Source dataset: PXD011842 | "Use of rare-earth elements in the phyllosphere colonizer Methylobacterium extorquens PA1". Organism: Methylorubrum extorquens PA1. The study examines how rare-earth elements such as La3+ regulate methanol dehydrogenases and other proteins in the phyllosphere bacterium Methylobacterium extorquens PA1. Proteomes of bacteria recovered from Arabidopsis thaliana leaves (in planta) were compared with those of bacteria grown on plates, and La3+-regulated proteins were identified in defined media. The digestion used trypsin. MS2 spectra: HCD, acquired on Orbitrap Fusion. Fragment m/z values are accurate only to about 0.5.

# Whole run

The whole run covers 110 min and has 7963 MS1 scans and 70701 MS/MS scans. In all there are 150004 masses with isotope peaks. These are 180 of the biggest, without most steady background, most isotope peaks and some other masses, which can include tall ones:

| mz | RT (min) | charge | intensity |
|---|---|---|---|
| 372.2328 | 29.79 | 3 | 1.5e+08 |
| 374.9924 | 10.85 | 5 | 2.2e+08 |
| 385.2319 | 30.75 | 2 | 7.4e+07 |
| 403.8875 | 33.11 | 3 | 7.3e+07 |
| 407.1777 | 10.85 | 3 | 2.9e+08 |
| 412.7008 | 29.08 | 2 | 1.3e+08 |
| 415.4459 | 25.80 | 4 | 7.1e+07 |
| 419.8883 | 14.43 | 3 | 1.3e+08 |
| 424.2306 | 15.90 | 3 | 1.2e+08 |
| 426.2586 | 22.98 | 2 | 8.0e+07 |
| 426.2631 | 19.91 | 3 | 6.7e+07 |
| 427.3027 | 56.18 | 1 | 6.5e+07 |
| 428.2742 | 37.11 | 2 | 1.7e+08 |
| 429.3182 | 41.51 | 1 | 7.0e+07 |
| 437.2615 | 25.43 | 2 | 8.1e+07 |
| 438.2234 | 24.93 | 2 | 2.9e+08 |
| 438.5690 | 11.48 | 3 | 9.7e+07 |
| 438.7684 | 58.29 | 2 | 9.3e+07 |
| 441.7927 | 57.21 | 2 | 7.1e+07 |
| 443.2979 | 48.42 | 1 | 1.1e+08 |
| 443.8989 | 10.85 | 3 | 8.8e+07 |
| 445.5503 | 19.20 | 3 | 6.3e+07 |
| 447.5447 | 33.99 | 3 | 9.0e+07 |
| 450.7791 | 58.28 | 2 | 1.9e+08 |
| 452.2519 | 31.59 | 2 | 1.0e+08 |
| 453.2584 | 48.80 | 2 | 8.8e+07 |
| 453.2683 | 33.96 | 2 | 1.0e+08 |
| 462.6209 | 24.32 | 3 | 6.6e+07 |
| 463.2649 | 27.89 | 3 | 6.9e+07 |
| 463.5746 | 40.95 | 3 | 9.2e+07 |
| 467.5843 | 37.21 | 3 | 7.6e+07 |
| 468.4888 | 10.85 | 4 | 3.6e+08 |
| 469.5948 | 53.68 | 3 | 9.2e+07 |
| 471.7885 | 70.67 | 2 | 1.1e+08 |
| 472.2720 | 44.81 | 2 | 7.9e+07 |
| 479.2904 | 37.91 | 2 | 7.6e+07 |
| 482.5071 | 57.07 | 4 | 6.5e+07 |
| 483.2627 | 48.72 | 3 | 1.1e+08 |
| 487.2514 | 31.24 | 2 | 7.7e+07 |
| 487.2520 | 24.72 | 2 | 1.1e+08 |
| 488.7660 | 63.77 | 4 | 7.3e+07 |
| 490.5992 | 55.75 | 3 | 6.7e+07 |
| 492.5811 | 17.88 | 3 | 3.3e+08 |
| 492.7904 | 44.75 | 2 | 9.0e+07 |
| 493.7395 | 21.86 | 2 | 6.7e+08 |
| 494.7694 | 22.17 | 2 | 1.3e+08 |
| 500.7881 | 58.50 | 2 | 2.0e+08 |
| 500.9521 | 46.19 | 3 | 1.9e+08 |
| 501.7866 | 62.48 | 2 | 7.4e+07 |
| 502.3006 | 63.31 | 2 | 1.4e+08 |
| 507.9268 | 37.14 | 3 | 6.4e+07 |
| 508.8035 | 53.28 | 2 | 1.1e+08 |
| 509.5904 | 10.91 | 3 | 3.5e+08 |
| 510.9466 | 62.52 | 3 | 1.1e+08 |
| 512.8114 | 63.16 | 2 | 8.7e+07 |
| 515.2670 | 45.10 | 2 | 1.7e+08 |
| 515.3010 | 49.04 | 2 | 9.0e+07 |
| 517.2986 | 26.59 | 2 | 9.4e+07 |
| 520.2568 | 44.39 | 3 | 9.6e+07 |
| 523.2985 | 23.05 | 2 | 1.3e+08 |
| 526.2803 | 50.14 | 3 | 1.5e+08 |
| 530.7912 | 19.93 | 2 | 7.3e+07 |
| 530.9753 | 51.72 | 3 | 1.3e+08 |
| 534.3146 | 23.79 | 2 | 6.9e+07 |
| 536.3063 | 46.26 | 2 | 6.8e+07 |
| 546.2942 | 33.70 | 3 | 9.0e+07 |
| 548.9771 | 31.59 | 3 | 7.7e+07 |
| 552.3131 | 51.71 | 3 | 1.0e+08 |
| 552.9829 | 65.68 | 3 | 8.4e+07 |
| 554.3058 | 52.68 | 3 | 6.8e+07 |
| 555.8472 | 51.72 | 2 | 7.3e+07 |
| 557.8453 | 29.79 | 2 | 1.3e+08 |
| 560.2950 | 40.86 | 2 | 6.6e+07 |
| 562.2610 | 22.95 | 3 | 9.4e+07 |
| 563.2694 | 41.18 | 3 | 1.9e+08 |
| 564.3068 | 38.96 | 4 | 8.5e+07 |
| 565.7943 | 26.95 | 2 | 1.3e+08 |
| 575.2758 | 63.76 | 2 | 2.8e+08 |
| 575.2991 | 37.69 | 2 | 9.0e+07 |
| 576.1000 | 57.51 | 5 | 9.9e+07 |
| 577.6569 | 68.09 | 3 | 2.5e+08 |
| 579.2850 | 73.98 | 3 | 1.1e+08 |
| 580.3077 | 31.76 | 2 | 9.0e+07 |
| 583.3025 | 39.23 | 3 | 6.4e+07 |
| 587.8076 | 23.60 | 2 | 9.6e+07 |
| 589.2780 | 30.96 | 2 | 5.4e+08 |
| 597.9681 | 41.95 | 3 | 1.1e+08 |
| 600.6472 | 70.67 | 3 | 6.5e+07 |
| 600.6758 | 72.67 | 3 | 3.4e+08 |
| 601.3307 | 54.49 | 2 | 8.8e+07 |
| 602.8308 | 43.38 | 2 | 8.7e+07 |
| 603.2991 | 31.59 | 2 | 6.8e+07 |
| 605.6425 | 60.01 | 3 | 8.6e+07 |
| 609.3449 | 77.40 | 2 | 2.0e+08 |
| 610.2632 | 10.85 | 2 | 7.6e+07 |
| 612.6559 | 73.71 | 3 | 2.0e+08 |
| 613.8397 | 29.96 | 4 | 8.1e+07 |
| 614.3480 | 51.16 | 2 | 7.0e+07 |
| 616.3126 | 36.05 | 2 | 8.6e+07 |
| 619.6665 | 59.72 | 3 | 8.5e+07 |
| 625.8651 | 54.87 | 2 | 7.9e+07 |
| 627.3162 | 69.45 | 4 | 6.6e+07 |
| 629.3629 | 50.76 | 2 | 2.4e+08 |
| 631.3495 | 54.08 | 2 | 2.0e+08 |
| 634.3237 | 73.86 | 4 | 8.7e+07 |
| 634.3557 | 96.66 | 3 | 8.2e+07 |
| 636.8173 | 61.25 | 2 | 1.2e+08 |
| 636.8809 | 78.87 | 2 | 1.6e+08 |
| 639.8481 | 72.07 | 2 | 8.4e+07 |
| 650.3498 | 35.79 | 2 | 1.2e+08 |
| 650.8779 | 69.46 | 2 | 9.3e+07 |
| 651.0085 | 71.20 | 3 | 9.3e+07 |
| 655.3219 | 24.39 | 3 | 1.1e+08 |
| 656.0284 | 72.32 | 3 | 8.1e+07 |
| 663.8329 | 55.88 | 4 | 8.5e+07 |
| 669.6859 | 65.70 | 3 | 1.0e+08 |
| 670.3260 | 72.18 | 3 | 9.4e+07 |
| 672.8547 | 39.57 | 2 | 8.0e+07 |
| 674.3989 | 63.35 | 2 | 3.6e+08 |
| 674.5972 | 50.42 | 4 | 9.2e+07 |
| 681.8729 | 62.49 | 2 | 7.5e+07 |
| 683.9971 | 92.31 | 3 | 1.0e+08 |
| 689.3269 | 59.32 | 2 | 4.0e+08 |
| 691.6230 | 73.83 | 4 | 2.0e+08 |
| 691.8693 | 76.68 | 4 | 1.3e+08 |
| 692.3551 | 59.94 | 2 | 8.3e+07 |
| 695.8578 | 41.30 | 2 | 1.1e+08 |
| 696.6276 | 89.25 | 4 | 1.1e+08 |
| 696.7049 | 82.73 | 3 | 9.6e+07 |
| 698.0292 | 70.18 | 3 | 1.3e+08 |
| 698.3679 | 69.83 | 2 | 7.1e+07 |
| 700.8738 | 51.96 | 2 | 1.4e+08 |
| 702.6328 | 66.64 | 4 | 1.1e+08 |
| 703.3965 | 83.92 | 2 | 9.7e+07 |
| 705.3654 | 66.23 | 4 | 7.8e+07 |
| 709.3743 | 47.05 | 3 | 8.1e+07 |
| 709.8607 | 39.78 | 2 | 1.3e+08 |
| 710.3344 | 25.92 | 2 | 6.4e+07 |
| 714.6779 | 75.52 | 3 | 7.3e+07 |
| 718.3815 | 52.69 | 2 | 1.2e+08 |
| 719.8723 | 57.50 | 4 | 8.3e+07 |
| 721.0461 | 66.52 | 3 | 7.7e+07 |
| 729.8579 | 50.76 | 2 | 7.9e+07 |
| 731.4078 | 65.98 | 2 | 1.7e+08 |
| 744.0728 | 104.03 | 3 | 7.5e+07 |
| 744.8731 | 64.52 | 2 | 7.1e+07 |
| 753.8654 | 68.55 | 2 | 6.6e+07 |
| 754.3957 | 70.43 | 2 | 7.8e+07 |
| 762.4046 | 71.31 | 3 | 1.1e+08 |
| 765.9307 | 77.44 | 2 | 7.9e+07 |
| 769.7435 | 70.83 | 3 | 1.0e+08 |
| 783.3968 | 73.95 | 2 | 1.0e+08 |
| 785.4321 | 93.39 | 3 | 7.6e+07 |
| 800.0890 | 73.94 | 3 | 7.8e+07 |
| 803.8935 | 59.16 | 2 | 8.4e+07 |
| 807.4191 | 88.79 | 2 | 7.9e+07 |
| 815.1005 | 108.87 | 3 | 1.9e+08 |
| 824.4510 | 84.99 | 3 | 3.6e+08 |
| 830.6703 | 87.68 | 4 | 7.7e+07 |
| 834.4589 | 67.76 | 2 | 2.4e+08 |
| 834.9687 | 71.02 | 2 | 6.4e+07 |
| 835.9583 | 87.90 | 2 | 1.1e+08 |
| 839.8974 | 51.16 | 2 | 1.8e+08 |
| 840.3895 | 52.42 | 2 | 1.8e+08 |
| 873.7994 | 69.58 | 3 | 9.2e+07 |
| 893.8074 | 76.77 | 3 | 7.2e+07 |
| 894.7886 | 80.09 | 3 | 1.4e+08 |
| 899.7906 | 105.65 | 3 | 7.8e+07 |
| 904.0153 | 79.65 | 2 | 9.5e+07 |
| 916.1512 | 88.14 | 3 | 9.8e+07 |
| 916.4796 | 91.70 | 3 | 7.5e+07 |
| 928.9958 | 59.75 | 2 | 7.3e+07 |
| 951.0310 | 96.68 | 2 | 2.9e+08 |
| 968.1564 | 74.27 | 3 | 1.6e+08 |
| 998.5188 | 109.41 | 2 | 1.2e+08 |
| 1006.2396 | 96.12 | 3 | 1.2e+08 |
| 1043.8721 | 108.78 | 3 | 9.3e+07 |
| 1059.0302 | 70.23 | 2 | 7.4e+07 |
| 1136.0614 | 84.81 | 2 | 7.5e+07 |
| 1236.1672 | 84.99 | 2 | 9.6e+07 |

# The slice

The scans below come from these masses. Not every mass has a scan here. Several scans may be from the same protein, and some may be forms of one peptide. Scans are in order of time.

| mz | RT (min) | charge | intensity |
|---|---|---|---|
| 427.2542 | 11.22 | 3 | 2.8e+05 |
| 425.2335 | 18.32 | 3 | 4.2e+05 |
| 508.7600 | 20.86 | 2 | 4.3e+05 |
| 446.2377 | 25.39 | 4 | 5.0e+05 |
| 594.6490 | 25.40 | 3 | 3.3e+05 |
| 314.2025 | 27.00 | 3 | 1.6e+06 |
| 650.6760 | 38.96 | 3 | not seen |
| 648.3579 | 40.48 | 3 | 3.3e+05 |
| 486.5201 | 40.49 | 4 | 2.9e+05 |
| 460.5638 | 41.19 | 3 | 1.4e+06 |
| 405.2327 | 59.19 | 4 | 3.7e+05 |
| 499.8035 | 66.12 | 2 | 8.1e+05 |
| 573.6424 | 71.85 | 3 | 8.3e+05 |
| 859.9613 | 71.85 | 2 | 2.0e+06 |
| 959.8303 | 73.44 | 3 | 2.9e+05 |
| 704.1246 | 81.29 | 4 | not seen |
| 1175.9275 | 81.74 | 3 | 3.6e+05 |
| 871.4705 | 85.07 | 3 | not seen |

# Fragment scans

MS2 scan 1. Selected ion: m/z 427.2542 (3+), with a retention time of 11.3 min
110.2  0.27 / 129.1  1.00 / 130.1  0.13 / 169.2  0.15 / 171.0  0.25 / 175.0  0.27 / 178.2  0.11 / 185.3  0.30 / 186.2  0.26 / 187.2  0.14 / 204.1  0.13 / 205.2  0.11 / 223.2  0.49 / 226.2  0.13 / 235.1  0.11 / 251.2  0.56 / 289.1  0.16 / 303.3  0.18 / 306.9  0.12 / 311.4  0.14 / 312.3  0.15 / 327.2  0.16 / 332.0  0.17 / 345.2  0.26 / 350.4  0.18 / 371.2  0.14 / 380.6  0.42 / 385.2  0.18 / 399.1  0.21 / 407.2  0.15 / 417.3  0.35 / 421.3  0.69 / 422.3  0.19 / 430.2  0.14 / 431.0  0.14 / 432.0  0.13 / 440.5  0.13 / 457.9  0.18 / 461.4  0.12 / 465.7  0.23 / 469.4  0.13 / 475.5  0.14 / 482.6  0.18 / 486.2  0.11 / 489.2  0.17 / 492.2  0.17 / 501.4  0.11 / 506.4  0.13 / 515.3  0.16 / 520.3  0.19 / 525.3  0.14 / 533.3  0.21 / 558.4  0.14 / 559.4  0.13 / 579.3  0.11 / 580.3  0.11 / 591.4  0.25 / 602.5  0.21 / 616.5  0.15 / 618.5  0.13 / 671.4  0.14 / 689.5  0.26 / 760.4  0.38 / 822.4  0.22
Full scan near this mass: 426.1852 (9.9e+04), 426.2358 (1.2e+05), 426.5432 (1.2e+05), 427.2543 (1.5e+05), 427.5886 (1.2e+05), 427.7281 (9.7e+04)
Labelled peaks:
* 204.1 = y2
* 303.3 = y3
* 417.3 = y5
* 689.5 = y8
* 345.2 = y8++
* 760.4 = y9
* 380.6 = y9++
* 430.2 = y10++
* 465.7 = y11++
* 515.3 = y12++
* 251.2 = b2
* 421.3 = b4
* 520.3 = b5
* 591.4 = b6
* 129.1 = y1-H2O
* 223.2 = a2
* 422.3 = b4 isotope
Suggested sequence: HIVAVASGKGGVGK, probability 0.99
Source protein: Iron-sulfur cluster carrier protein (Mchl_5025, B7KTZ9, Methylorubrum extorquens)

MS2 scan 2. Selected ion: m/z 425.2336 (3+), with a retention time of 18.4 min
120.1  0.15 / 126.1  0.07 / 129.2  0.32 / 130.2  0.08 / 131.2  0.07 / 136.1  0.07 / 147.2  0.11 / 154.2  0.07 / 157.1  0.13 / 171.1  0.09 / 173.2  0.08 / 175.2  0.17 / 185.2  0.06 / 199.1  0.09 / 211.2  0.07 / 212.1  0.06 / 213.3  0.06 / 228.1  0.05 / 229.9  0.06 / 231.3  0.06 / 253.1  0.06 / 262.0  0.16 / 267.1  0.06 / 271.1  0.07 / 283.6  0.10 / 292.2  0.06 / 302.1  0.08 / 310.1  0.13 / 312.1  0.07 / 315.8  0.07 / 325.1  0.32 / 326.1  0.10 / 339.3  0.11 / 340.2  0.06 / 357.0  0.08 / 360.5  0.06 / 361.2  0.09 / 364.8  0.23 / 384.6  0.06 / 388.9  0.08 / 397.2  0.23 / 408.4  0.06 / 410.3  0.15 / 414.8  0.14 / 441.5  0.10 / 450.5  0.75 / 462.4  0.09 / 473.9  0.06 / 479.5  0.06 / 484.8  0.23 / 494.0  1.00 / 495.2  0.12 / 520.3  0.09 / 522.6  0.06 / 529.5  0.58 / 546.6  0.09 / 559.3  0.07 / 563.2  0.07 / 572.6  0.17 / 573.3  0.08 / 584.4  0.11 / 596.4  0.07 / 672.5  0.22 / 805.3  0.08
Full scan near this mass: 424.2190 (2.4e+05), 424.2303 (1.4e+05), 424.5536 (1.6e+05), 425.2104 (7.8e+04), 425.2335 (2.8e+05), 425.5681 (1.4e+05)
Labelled peaks:
* 175.2 = y1
* 262.0 = y2
* 361.2 = y3
* 462.4 = y4
* 672.5 = y6
* 414.8 = y7++
* 450.5 = y8++
* 494.0 = y9++
* 529.5 = y10++
* 573.3 = y11++
* 302.1 = b6++
* 157.1 = y1-H2O
* 199.1 = b2-H2O
Suggested sequence: ESASARPLTVSR, probability 0.99
Source protein: ABC transporter ATP-binding protein (KEC54_16065, A0AAX3W9B8, Methylorubrum extorquens)

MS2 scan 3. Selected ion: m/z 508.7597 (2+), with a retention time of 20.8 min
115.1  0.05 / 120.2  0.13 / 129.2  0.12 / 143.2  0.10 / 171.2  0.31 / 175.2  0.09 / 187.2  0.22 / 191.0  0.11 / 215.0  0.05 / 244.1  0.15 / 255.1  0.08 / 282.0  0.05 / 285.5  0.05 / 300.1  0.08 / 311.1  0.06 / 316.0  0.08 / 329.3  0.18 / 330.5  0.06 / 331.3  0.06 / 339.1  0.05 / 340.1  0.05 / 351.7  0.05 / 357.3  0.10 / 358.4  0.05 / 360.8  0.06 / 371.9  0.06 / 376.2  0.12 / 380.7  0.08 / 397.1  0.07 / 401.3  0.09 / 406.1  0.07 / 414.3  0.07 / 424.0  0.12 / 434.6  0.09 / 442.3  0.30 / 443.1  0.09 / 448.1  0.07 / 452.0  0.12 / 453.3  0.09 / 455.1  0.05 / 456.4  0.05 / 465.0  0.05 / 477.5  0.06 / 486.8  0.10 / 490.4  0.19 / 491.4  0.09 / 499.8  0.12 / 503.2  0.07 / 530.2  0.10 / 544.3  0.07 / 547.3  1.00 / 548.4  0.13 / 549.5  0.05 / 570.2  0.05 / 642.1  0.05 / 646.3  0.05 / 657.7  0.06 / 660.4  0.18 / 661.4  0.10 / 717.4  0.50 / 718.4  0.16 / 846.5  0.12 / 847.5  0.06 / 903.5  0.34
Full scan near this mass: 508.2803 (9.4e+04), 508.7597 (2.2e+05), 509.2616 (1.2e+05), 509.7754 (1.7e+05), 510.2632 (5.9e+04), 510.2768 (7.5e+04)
Labelled peaks:
* 175.2 = y1
* 376.2 = y3
* 490.4 = y4
* 547.3 = y5
* 660.4 = y6
* 717.4 = y7
* 846.5 = y8
* 424.0 = y8++
* 903.5 = y9
* 171.2 = b2
* 357.3 = b4
* 143.2 = a2
* 329.3 = a4
* 442.3 = a5
* 499.8 = precursor-H2O++
* 548.4 = y5 isotope
* 661.4 = y6 isotope
* 718.4 = y7 isotope
* 847.5 = y8 isotope
Suggested sequence: LGEGLGNSNR, probability 0.99
Source protein: Exopolyphosphatase (BK022_11300, A0A1S1P5P8, Methylorubrum extorquens)

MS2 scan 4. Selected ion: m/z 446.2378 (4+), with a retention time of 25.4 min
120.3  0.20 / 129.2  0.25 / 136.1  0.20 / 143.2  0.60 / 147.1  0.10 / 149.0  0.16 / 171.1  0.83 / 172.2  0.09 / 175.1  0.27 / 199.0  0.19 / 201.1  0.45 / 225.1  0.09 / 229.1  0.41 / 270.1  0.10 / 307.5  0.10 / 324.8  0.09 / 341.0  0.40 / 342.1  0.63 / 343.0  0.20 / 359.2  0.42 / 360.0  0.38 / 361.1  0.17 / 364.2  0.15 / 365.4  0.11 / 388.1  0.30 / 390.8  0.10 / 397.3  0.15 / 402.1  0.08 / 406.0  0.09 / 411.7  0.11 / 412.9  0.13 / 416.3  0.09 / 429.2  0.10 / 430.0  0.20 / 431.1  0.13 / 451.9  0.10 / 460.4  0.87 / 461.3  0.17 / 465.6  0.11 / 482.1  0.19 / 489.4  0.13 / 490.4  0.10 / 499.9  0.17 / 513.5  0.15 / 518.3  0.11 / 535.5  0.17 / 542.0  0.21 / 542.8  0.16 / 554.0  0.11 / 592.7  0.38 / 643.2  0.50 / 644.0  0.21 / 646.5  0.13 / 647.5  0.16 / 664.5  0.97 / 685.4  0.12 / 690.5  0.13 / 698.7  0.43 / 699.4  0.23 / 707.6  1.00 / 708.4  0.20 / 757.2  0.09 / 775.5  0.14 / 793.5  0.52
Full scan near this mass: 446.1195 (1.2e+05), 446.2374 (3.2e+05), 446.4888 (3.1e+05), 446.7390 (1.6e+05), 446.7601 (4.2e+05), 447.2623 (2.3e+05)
Labelled peaks:
* 175.1 = y1
* 685.4 = y5
* 460.4 = y7++
* 542.0 = y8++
* 592.7 = y9++
* 643.2 = y10++
* 707.6 = y11++
* 757.2 = y12++
* 199.0 = b2
* 270.1 = b3
* 171.1 = a2
* 136.1 = Imm-Y
Suggested sequence: VVAVETTYPHEPQRR, probability 0.99
Source protein: Small ribosomal subunit protein bS1 (KEC54_04050, A0AAX3WJV2, Methylorubrum extorquens)

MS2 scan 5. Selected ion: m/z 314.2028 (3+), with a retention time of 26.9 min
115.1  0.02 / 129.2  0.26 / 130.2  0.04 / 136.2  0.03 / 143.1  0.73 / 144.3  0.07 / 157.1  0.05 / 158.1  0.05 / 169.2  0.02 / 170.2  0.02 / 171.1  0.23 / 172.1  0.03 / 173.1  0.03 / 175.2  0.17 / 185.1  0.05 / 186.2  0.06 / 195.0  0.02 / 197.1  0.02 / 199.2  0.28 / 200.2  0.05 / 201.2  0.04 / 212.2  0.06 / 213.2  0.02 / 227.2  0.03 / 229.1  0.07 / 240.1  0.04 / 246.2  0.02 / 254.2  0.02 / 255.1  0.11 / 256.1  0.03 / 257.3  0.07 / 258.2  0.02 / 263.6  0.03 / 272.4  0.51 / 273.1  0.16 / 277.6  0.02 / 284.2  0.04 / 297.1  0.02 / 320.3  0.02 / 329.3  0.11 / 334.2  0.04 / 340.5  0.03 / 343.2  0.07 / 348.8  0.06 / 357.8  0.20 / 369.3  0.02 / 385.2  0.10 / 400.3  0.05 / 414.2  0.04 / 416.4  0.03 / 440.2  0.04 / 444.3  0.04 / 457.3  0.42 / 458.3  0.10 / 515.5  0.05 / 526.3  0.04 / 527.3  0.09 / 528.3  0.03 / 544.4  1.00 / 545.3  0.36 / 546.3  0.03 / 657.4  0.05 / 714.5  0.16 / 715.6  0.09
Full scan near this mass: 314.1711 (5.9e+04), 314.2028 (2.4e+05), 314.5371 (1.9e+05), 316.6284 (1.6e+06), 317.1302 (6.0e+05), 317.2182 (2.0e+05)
Labelled peaks:
* 175.2 = y1
* 400.3 = y3
* 457.3 = y4
* 544.4 = y5
* 273.1 = y5++
* 657.4 = y6
* 329.3 = y6++
* 714.5 = y7
* 357.8 = y7++
* 227.2 = b2
* 284.2 = b3
* 157.1 = y1-H2O
* 255.1 = y2-NH3
* 527.3 = y5-NH3
* 199.2 = a2 or b4++
* 458.3 = y4 isotope
* 528.3 = y5-NH3 isotope
* 545.3 = y5 isotope
* 715.6 = y7 isotope
Suggested sequence: LLGLSGKPR, probability 0.99
Source protein: Iron-sulfur cluster carrier protein (Mchl_5025, B7KTZ9, Methylorubrum extorquens)

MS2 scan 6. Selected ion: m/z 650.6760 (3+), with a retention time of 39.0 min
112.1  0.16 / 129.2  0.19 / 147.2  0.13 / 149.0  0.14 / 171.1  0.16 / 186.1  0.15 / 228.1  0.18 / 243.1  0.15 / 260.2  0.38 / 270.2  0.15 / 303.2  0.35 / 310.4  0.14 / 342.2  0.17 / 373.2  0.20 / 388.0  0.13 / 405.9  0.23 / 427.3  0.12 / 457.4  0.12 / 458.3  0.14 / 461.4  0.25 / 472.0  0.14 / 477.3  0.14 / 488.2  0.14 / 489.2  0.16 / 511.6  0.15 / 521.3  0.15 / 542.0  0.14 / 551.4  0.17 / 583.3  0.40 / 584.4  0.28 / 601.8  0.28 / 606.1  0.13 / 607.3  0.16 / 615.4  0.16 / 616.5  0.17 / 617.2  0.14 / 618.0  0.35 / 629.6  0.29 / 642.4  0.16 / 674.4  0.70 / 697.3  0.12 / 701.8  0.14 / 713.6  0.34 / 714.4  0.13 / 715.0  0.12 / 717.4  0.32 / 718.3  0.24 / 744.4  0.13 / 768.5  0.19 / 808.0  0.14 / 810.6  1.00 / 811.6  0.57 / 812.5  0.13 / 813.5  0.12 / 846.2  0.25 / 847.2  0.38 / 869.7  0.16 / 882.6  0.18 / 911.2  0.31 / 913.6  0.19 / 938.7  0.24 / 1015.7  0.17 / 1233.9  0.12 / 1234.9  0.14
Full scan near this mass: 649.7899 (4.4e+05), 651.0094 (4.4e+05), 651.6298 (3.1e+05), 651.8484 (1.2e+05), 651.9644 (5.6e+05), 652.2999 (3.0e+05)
Labelled peaks:
* 303.2 = y2
* 616.5 = y5
* 713.6 = y6
* 810.6 = y7
* 405.9 = y7++
* 938.7 = y8
* 1233.9 = y11
* 846.2 = y16++
* 607.3 = y17+++
* 260.2 = b2
* 717.4 = b7
* 913.6 = b9
* 457.4 = b9++
* 811.6 = y7 isotope
Suggested sequence: MQGAVTEPVVQPPPTDKR, probability 0.99
Source protein: Poly(3-hydroxyalkanoate) polymerase (phaC, P52070, Methylorubrum extorquens)

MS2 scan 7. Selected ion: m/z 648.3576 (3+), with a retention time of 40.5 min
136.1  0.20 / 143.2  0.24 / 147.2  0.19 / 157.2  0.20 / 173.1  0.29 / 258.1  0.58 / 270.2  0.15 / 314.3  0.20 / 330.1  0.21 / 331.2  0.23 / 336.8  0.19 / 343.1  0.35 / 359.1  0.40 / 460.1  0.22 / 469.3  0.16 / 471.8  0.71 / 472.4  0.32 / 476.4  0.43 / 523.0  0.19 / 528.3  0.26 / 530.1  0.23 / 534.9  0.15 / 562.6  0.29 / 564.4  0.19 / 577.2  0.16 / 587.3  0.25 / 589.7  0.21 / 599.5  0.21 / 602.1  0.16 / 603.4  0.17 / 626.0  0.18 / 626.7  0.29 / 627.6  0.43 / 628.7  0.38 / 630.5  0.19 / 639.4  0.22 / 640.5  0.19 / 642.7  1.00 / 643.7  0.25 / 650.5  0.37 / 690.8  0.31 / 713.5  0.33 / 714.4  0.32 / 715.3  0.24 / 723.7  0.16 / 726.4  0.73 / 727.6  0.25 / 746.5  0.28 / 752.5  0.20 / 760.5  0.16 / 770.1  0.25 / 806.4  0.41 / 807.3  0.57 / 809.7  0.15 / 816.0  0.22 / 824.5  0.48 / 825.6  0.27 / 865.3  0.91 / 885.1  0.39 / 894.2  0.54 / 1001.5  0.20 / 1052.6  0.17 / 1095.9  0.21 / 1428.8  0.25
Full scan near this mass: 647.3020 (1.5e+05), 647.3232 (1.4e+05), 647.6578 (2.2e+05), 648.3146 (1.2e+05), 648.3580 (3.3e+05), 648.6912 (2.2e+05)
Labelled peaks:
* 331.2 = y2
* 258.1 = y4++
* 630.5 = y5
* 471.8 = y9++
* 690.8 = y13++
* 894.2 = y18++
* 564.4 = b6
* 1001.5 = b10
* 530.1 = b11++
* 1428.8 = b15
* 807.3 = b17++
* 885.1 = b18++
* 314.3 = y2-NH3
* 752.5 = y15-H2O++
* 642.7 = precursor-H2O+++
Suggested sequence: RPAPAAPPQDGALADALRR, probability 0.90
Source protein: Small ribosomal subunit protein bS1 (KEC54_04050, A0AAX3WJV2, Methylorubrum extorquens)

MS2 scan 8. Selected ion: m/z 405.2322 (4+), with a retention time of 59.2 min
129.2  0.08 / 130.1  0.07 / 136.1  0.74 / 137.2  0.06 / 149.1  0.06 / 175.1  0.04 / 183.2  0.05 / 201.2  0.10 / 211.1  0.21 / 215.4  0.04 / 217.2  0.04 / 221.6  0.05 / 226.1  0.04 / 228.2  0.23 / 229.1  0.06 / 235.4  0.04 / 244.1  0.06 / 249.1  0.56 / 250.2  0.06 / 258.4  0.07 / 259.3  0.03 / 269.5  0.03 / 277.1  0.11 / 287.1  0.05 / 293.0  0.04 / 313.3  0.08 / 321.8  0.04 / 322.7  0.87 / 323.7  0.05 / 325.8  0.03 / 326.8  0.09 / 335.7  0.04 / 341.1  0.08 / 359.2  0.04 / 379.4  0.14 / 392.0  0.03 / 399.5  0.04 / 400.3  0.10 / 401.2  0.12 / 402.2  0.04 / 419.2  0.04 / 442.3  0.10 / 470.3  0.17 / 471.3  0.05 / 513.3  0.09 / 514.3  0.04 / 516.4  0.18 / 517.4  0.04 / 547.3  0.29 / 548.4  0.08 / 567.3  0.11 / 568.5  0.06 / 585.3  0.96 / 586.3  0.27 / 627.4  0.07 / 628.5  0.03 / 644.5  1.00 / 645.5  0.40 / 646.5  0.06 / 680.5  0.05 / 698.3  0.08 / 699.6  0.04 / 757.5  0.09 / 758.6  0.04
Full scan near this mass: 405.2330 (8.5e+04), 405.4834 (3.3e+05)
Labelled peaks:
* 244.1 = y2
* 400.3 = y3
* 547.3 = y4
* 644.5 = y5
* 322.7 = y5++
* 757.5 = y6
* 379.4 = y6++
* 516.4 = y12+++
* 228.2 = b2
* 470.3 = b4
* 585.3 = b5
* 698.3 = b6
* 129.2 = y1-H2O
* 226.1 = y2-H2O
* 211.1 = b2-NH3
* 567.3 = b5-H2O
* 313.3 = a3
* 136.1 = Imm-Y
* 471.3 = b4 isotope
* 548.4 = y4 isotope
* 586.3 = b5 isotope
* 645.5 = y5 isotope
* 758.6 = y6 isotope
Suggested sequence: ARLEDIYLPFRPK, probability 0.99
Source protein: Small ribosomal subunit protein bS1 (KEC54_04050, A0AAX3WJV2, Methylorubrum extorquens)

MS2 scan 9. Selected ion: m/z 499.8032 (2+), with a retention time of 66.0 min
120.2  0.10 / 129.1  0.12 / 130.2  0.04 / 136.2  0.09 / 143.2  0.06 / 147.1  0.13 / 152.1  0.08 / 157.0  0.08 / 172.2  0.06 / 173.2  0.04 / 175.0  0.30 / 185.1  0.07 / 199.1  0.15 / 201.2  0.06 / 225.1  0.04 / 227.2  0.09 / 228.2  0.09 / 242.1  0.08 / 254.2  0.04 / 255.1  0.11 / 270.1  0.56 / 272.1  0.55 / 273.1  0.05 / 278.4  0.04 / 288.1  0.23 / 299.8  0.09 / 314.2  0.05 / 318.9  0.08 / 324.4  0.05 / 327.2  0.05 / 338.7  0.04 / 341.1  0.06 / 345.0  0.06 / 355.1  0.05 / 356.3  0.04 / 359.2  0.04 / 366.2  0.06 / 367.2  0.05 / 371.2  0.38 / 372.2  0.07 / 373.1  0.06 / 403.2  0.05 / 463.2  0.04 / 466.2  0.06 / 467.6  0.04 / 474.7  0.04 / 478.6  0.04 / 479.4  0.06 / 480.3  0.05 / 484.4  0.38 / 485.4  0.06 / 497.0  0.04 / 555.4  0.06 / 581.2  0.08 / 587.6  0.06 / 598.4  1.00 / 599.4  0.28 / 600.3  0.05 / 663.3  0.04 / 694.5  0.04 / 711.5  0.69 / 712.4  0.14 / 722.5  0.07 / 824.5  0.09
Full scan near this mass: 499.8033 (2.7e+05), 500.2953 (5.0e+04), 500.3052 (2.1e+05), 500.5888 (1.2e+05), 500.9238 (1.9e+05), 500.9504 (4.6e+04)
Labelled peaks:
* 272.1 = y2
* 371.2 = y3
* 484.4 = y4
* 598.4 = y5
* 299.8 = y5++
* 711.5 = y6
* 288.1 = b3
* 254.2 = y2-H2O
* 255.1 = y2-NH3
* 466.2 = y4-H2O
* 694.5 = y6-NH3
* 157.0 = b2-H2O
* 270.1 = b3-H2O
* 147.1 = a2
* 175.0 = y1 or b2
* 824.5 = y7 or b8
* 372.2 = y3 isotope
* 485.4 = y4 isotope
* 599.4 = y5 isotope
* 712.4 = y6 isotope
Suggested sequence: SSLLNLVPR, probability 0.99
Source protein: ABC transporter ATP-binding protein (KEC54_16065, A0AAX3W9B8, Methylorubrum extorquens)

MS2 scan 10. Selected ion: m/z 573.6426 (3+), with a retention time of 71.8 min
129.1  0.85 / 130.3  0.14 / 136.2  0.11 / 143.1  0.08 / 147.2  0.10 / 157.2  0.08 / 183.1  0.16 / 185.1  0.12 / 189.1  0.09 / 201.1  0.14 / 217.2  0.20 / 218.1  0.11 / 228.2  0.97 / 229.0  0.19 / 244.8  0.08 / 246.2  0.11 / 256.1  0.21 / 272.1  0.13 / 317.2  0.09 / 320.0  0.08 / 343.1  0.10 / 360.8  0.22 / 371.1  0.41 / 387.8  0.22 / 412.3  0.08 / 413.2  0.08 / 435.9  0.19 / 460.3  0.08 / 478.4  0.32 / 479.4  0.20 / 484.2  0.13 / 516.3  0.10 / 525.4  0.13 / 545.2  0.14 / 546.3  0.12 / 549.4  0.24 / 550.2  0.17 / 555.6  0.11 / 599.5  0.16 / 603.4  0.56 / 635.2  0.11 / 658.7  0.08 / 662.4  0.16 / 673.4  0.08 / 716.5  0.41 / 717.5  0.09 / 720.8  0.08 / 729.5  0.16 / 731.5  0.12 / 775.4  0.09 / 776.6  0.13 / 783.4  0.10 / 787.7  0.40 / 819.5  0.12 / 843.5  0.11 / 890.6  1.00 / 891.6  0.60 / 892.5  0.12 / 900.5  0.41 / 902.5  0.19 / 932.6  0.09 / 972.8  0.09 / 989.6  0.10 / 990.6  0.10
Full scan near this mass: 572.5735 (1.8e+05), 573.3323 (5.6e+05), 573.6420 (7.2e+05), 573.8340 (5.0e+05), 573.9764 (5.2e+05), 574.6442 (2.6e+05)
Labelled peaks:
* 147.2 = y1
* 317.2 = y3
* 516.3 = y5
* 603.4 = y6
* 716.5 = y7
* 900.5 = y9
* 189.1 = b2
* 635.2 = b6
* 819.5 = b8
* 932.6 = b9
* 129.1 = y1-H2O
* 272.1 = b3-H2O
* 343.1 = b4-H2O
* 717.5 = y7 isotope
Suggested sequence: STTAC[+57.0215]NLALALSAQGLK, probability 0.99
Source protein: Iron-sulfur cluster carrier protein (Mchl_5025, B7KTZ9, Methylorubrum extorquens)

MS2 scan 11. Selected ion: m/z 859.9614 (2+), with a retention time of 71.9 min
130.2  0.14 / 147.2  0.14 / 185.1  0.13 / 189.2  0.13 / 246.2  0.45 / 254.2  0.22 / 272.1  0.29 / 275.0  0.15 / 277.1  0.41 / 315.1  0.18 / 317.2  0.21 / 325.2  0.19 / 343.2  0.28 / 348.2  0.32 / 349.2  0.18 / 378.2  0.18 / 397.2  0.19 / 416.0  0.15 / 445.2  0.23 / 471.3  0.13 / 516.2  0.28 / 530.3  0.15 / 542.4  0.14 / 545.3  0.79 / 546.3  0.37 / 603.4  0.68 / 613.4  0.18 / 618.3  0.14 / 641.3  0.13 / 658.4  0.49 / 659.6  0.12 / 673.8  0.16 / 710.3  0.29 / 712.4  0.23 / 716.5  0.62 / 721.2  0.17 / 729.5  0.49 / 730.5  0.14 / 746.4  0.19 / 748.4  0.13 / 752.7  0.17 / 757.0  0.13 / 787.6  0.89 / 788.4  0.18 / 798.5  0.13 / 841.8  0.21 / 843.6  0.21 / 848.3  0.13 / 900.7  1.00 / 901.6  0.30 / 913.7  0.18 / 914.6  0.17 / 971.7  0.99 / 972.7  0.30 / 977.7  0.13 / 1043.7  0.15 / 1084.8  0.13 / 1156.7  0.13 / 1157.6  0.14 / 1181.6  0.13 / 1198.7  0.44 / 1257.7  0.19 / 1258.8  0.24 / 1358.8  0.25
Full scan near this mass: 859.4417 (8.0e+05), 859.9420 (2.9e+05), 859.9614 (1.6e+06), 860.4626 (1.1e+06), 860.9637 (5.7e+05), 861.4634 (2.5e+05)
The same neutral mass as scan 10, at another charge and at about the same time. Shared peaks include that scan's b2, y1, y3, y6, y7 and y9.
Labelled peaks:
* 147.2 = y1
* 317.2 = y3
* 603.4 = y6
* 716.5 = y7
* 787.6 = y8
* 900.7 = y9
* 971.7 = y10
* 1084.8 = y11
* 1198.7 = y12
* 1358.8 = y13
* 189.2 = b2
* 748.4 = b7
* 130.2 = y1-NH3
* 272.1 = b3-H2O
* 343.2 = b4-H2O
* 618.3 = b6-NH3
* 1257.7 = b13-NH3
* 788.4 = y8 isotope
* 901.6 = y9 isotope
* 972.7 = y10 isotope
Suggested sequence: STTAC[+57.0215]NLALALSAQGLK, probability 0.99
Source protein: Iron-sulfur cluster carrier protein (Mchl_5025, B7KTZ9, Methylorubrum extorquens)

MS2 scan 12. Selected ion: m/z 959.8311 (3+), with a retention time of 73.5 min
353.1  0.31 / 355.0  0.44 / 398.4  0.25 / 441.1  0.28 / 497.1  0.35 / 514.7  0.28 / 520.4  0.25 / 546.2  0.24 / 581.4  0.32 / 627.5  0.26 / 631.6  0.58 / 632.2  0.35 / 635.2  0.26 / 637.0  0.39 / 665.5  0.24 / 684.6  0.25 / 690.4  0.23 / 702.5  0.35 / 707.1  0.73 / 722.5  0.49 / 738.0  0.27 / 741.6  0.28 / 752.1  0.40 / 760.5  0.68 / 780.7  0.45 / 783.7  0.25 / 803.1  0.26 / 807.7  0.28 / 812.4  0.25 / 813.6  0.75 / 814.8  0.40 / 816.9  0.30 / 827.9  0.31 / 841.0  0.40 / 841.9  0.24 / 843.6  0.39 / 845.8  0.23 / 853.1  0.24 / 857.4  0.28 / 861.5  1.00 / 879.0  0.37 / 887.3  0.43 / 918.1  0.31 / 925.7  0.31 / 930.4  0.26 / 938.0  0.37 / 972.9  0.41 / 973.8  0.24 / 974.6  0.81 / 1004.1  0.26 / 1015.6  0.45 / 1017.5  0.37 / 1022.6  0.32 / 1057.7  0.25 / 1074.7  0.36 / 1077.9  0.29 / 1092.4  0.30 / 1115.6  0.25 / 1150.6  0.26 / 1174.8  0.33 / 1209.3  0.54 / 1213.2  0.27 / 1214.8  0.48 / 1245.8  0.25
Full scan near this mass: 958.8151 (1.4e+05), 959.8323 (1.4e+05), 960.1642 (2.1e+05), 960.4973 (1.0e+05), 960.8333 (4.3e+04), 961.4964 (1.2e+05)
Labelled peaks:
* 631.6 = y6
* 760.5 = y7
* 861.5 = y8
* 974.6 = y9
* 1174.8 = y11
* 1245.8 = y12
* 738.0 = y15++
* 398.4 = b3
* 1015.6 = b9
* 637.0 = b11++
* 702.5 = b12++
* 816.9 = b15++
Suggested sequence: LRQVSTTTQEQMGATASLITESLQGAR, probability 0.90
Source protein: ABC transporter ATP-binding protein (KEC54_16065, A0AAX3W9B8, Methylorubrum extorquens)

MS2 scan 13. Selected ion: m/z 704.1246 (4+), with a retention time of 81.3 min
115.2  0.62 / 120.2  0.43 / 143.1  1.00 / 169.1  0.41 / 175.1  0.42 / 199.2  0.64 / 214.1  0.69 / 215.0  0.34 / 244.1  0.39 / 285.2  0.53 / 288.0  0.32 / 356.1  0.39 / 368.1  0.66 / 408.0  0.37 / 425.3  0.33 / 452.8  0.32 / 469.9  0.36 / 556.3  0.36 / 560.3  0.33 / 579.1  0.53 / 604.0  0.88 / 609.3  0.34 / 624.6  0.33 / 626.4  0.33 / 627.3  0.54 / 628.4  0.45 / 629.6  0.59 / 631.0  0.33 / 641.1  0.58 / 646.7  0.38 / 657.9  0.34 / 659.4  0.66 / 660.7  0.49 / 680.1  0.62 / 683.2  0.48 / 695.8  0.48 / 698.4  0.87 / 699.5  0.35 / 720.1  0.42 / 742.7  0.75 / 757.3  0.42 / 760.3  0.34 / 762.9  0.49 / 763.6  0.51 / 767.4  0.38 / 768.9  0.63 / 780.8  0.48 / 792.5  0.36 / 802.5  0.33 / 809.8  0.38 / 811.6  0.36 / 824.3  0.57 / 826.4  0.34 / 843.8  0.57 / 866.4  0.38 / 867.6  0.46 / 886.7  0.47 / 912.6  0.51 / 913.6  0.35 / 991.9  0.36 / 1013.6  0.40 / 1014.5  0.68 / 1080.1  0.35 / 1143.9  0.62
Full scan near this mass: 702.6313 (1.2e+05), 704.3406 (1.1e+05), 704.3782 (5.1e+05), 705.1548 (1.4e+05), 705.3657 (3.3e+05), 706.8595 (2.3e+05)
Labelled peaks:
* 175.1 = y1
* 425.3 = y3
* 556.3 = y4
* 627.3 = y5
* 698.4 = y6
* 811.6 = y7
* 912.6 = y8
* 1143.9 = y21++
* 143.1 = b2
* 214.1 = b3
* 285.2 = b4
* 115.2 = a2
* 1013.6 = y9 or y19++
* 120.2 = Imm-F
* 699.5 = y6 isotope
* 913.6 = y8 isotope
Suggested sequence: AAAAATAPYFHLLGTSGTVTTLAAMHLR, probability 0.99
Source protein: Exopolyphosphatase (BK022_11300, A0A1S1P5P8, Methylorubrum extorquens)

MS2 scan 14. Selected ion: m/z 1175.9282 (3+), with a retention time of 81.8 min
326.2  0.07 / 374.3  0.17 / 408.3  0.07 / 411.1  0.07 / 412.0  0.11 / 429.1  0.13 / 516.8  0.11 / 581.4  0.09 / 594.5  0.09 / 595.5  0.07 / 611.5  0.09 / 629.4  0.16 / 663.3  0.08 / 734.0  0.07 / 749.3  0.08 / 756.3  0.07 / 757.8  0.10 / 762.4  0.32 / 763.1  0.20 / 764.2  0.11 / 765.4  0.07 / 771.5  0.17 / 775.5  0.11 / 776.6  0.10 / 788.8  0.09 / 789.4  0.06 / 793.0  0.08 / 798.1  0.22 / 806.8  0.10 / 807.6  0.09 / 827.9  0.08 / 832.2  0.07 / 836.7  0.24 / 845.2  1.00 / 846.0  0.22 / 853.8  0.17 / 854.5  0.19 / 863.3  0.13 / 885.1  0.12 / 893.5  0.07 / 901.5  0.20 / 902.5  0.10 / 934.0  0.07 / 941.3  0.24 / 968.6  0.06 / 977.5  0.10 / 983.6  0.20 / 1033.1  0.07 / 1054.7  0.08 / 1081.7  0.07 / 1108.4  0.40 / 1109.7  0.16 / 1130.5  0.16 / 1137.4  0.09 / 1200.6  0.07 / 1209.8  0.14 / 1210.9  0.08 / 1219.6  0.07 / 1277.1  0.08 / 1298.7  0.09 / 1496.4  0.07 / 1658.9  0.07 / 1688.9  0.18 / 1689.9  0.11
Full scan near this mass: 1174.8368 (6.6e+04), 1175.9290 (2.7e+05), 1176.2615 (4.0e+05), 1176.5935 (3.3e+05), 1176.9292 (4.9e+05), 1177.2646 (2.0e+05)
Labelled peaks:
* 326.2 = y5++
* 893.5 = y7
* 1108.4 = y10
* 1688.9 = y16
* 845.2 = y16++
* 901.5 = y17++
* 429.1 = b5
* 629.4 = b7
* 854.5 = b9
* 1130.5 = b11
* 1298.7 = b13
* 806.8 = b17++
* 863.3 = b18++
* 1209.8 = b25++
* 1219.6 = y11-NH3
* 411.1 = b5-H2O
* 983.6 = b10-H2O
* 1200.6 = b25-H2O++
* 1689.9 = y16 isotope
Suggested sequence: QSAAASLKPFEPAGQGALLPGANLQGASEIDEMTR, probability 0.90
Source protein: Poly(3-hydroxyalkanoate) polymerase (phaC, P52070, Methylorubrum extorquens)

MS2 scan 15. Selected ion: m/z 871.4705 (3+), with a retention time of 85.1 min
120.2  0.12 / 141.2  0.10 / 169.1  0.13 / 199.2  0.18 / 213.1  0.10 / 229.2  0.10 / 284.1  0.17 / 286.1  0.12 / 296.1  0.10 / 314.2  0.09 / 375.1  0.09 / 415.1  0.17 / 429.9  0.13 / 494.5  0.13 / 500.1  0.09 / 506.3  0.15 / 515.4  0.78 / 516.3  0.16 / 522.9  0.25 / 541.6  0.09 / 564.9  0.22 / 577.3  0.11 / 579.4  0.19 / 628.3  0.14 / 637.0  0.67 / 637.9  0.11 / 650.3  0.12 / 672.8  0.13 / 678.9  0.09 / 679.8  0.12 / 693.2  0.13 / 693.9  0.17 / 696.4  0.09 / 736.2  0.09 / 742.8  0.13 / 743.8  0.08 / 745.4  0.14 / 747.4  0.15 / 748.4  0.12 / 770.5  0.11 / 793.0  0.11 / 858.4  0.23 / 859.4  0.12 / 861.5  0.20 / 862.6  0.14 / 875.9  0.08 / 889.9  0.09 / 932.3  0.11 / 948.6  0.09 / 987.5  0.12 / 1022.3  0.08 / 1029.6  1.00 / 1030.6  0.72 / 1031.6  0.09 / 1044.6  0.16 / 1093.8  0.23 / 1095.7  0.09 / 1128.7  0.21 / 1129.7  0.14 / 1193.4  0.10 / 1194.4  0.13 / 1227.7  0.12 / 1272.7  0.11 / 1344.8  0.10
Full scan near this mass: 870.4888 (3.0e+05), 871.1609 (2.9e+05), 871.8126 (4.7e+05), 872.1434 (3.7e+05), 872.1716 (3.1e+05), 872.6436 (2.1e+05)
Labelled peaks:
* 515.4 = y5
* 861.5 = y9
* 1029.6 = y11
* 1128.7 = y12
* 564.9 = y12++
* 1227.7 = y13
* 506.3 = b4
* 577.3 = b5
* 745.4 = b7
* 858.4 = b8
* 429.9 = b8++
* 987.5 = b9
* 494.5 = b9++
* 1044.6 = b10
* 522.9 = b10++
* 579.4 = b11++
* 1272.7 = b12
* 637.0 = b12++
* 742.8 = b14++
* 948.6 = b19++
* 516.3 = y5 isotope
* 859.4 = b8 isotope
* 862.6 = y9 isotope
* 1030.6 = y11 isotope
Suggested sequence: YRADAPALEGIDLVVPAGSTTALVGR, probability 0.99
Source protein: ABC transporter ATP-binding protein (KEC54_16065, A0AAX3W9B8, Methylorubrum extorquens)

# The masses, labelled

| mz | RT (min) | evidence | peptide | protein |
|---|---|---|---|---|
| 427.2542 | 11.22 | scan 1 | HIVAVASGKGGVGK | Iron-sulfur cluster carrier protein (B7KTZ9) |
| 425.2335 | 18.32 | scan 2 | ESASARPLTVSR | ABC transporter ATP-binding protein (A0AAX3W9B8) |
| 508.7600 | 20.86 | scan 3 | LGEGLGNSNR | Exopolyphosphatase (A0A1S1P5P8) |
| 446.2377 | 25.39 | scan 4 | VVAVETTYPHEPQRR | Small ribosomal subunit protein bS1 (A0AAX3WJV2) |
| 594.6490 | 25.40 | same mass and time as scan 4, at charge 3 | VVAVETTYPHEPQRR | Small ribosomal subunit protein bS1 (A0AAX3WJV2) |
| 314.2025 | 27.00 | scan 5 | LLGLSGKPR | Iron-sulfur cluster carrier protein (B7KTZ9) |
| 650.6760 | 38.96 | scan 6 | MQGAVTEPVVQPPPTDKR | phaC |
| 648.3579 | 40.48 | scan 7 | RPAPAAPPQDGALADALRR | Small ribosomal subunit protein bS1 (A0AAX3WJV2) |
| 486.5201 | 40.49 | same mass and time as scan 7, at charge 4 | RPAPAAPPQDGALADALRR | Small ribosomal subunit protein bS1 (A0AAX3WJV2) |
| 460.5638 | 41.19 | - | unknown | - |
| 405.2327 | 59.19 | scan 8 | ARLEDIYLPFRPK | Small ribosomal subunit protein bS1 (A0AAX3WJV2) |
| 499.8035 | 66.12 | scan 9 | SSLLNLVPR | ABC transporter ATP-binding protein (A0AAX3W9B8) |
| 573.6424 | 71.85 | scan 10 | STTAC[+57.0215]NLALALSAQGLK | Iron-sulfur cluster carrier protein (B7KTZ9) |
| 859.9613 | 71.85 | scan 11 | STTAC[+57.0215]NLALALSAQGLK | Iron-sulfur cluster carrier protein (B7KTZ9) |
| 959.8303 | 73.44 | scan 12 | LRQVSTTTQEQMGATASLITESLQGAR | ABC transporter ATP-binding protein (A0AAX3W9B8) |
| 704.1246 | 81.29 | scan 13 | AAAAATAPYFHLLGTSGTVTTLAAMHLR | Exopolyphosphatase (A0A1S1P5P8) |
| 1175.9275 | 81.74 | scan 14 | QSAAASLKPFEPAGQGALLPGANLQGASEIDEMTR | phaC |
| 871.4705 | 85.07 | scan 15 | YRADAPALEGIDLVVPAGSTTALVGR | ABC transporter ATP-binding protein (A0AAX3W9B8) |

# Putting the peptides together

- Scans 1, 5, 10 and 11: 3 peptides of Iron-sulfur cluster carrier protein (Mchl_5025, B7KTZ9, Methylorubrum extorquens). These scans cover residues 116-146 and 162-170 of its 375 residues.
- Scans 2, 9, 12 and 15: 4 peptides of ABC transporter ATP-binding protein (KEC54_16065, A0AAX3W9B8, Methylorubrum extorquens). These scans cover residues 192-218, 333-344, 356-381 and 387-395 of its 597 residues.
- Scans 3 and 13: 2 peptides of Exopolyphosphatase (BK022_11300, A0A1S1P5P8, Methylorubrum extorquens). These scans cover residues 85-94 and 253-280 of its 375 residues.
- Scans 4, 7 and 8: 3 peptides of Small ribosomal subunit protein bS1 (KEC54_04050, A0AAX3WJV2, Methylorubrum extorquens). These scans cover residues 96-108, 349-363 and 743-761 of its 770 residues.
- Scans 6 and 14: 2 peptides of Poly(3-hydroxyalkanoate) polymerase (phaC, P52070, Methylorubrum extorquens). These scans cover residues 29-63 and 101-118 of its 605 residues.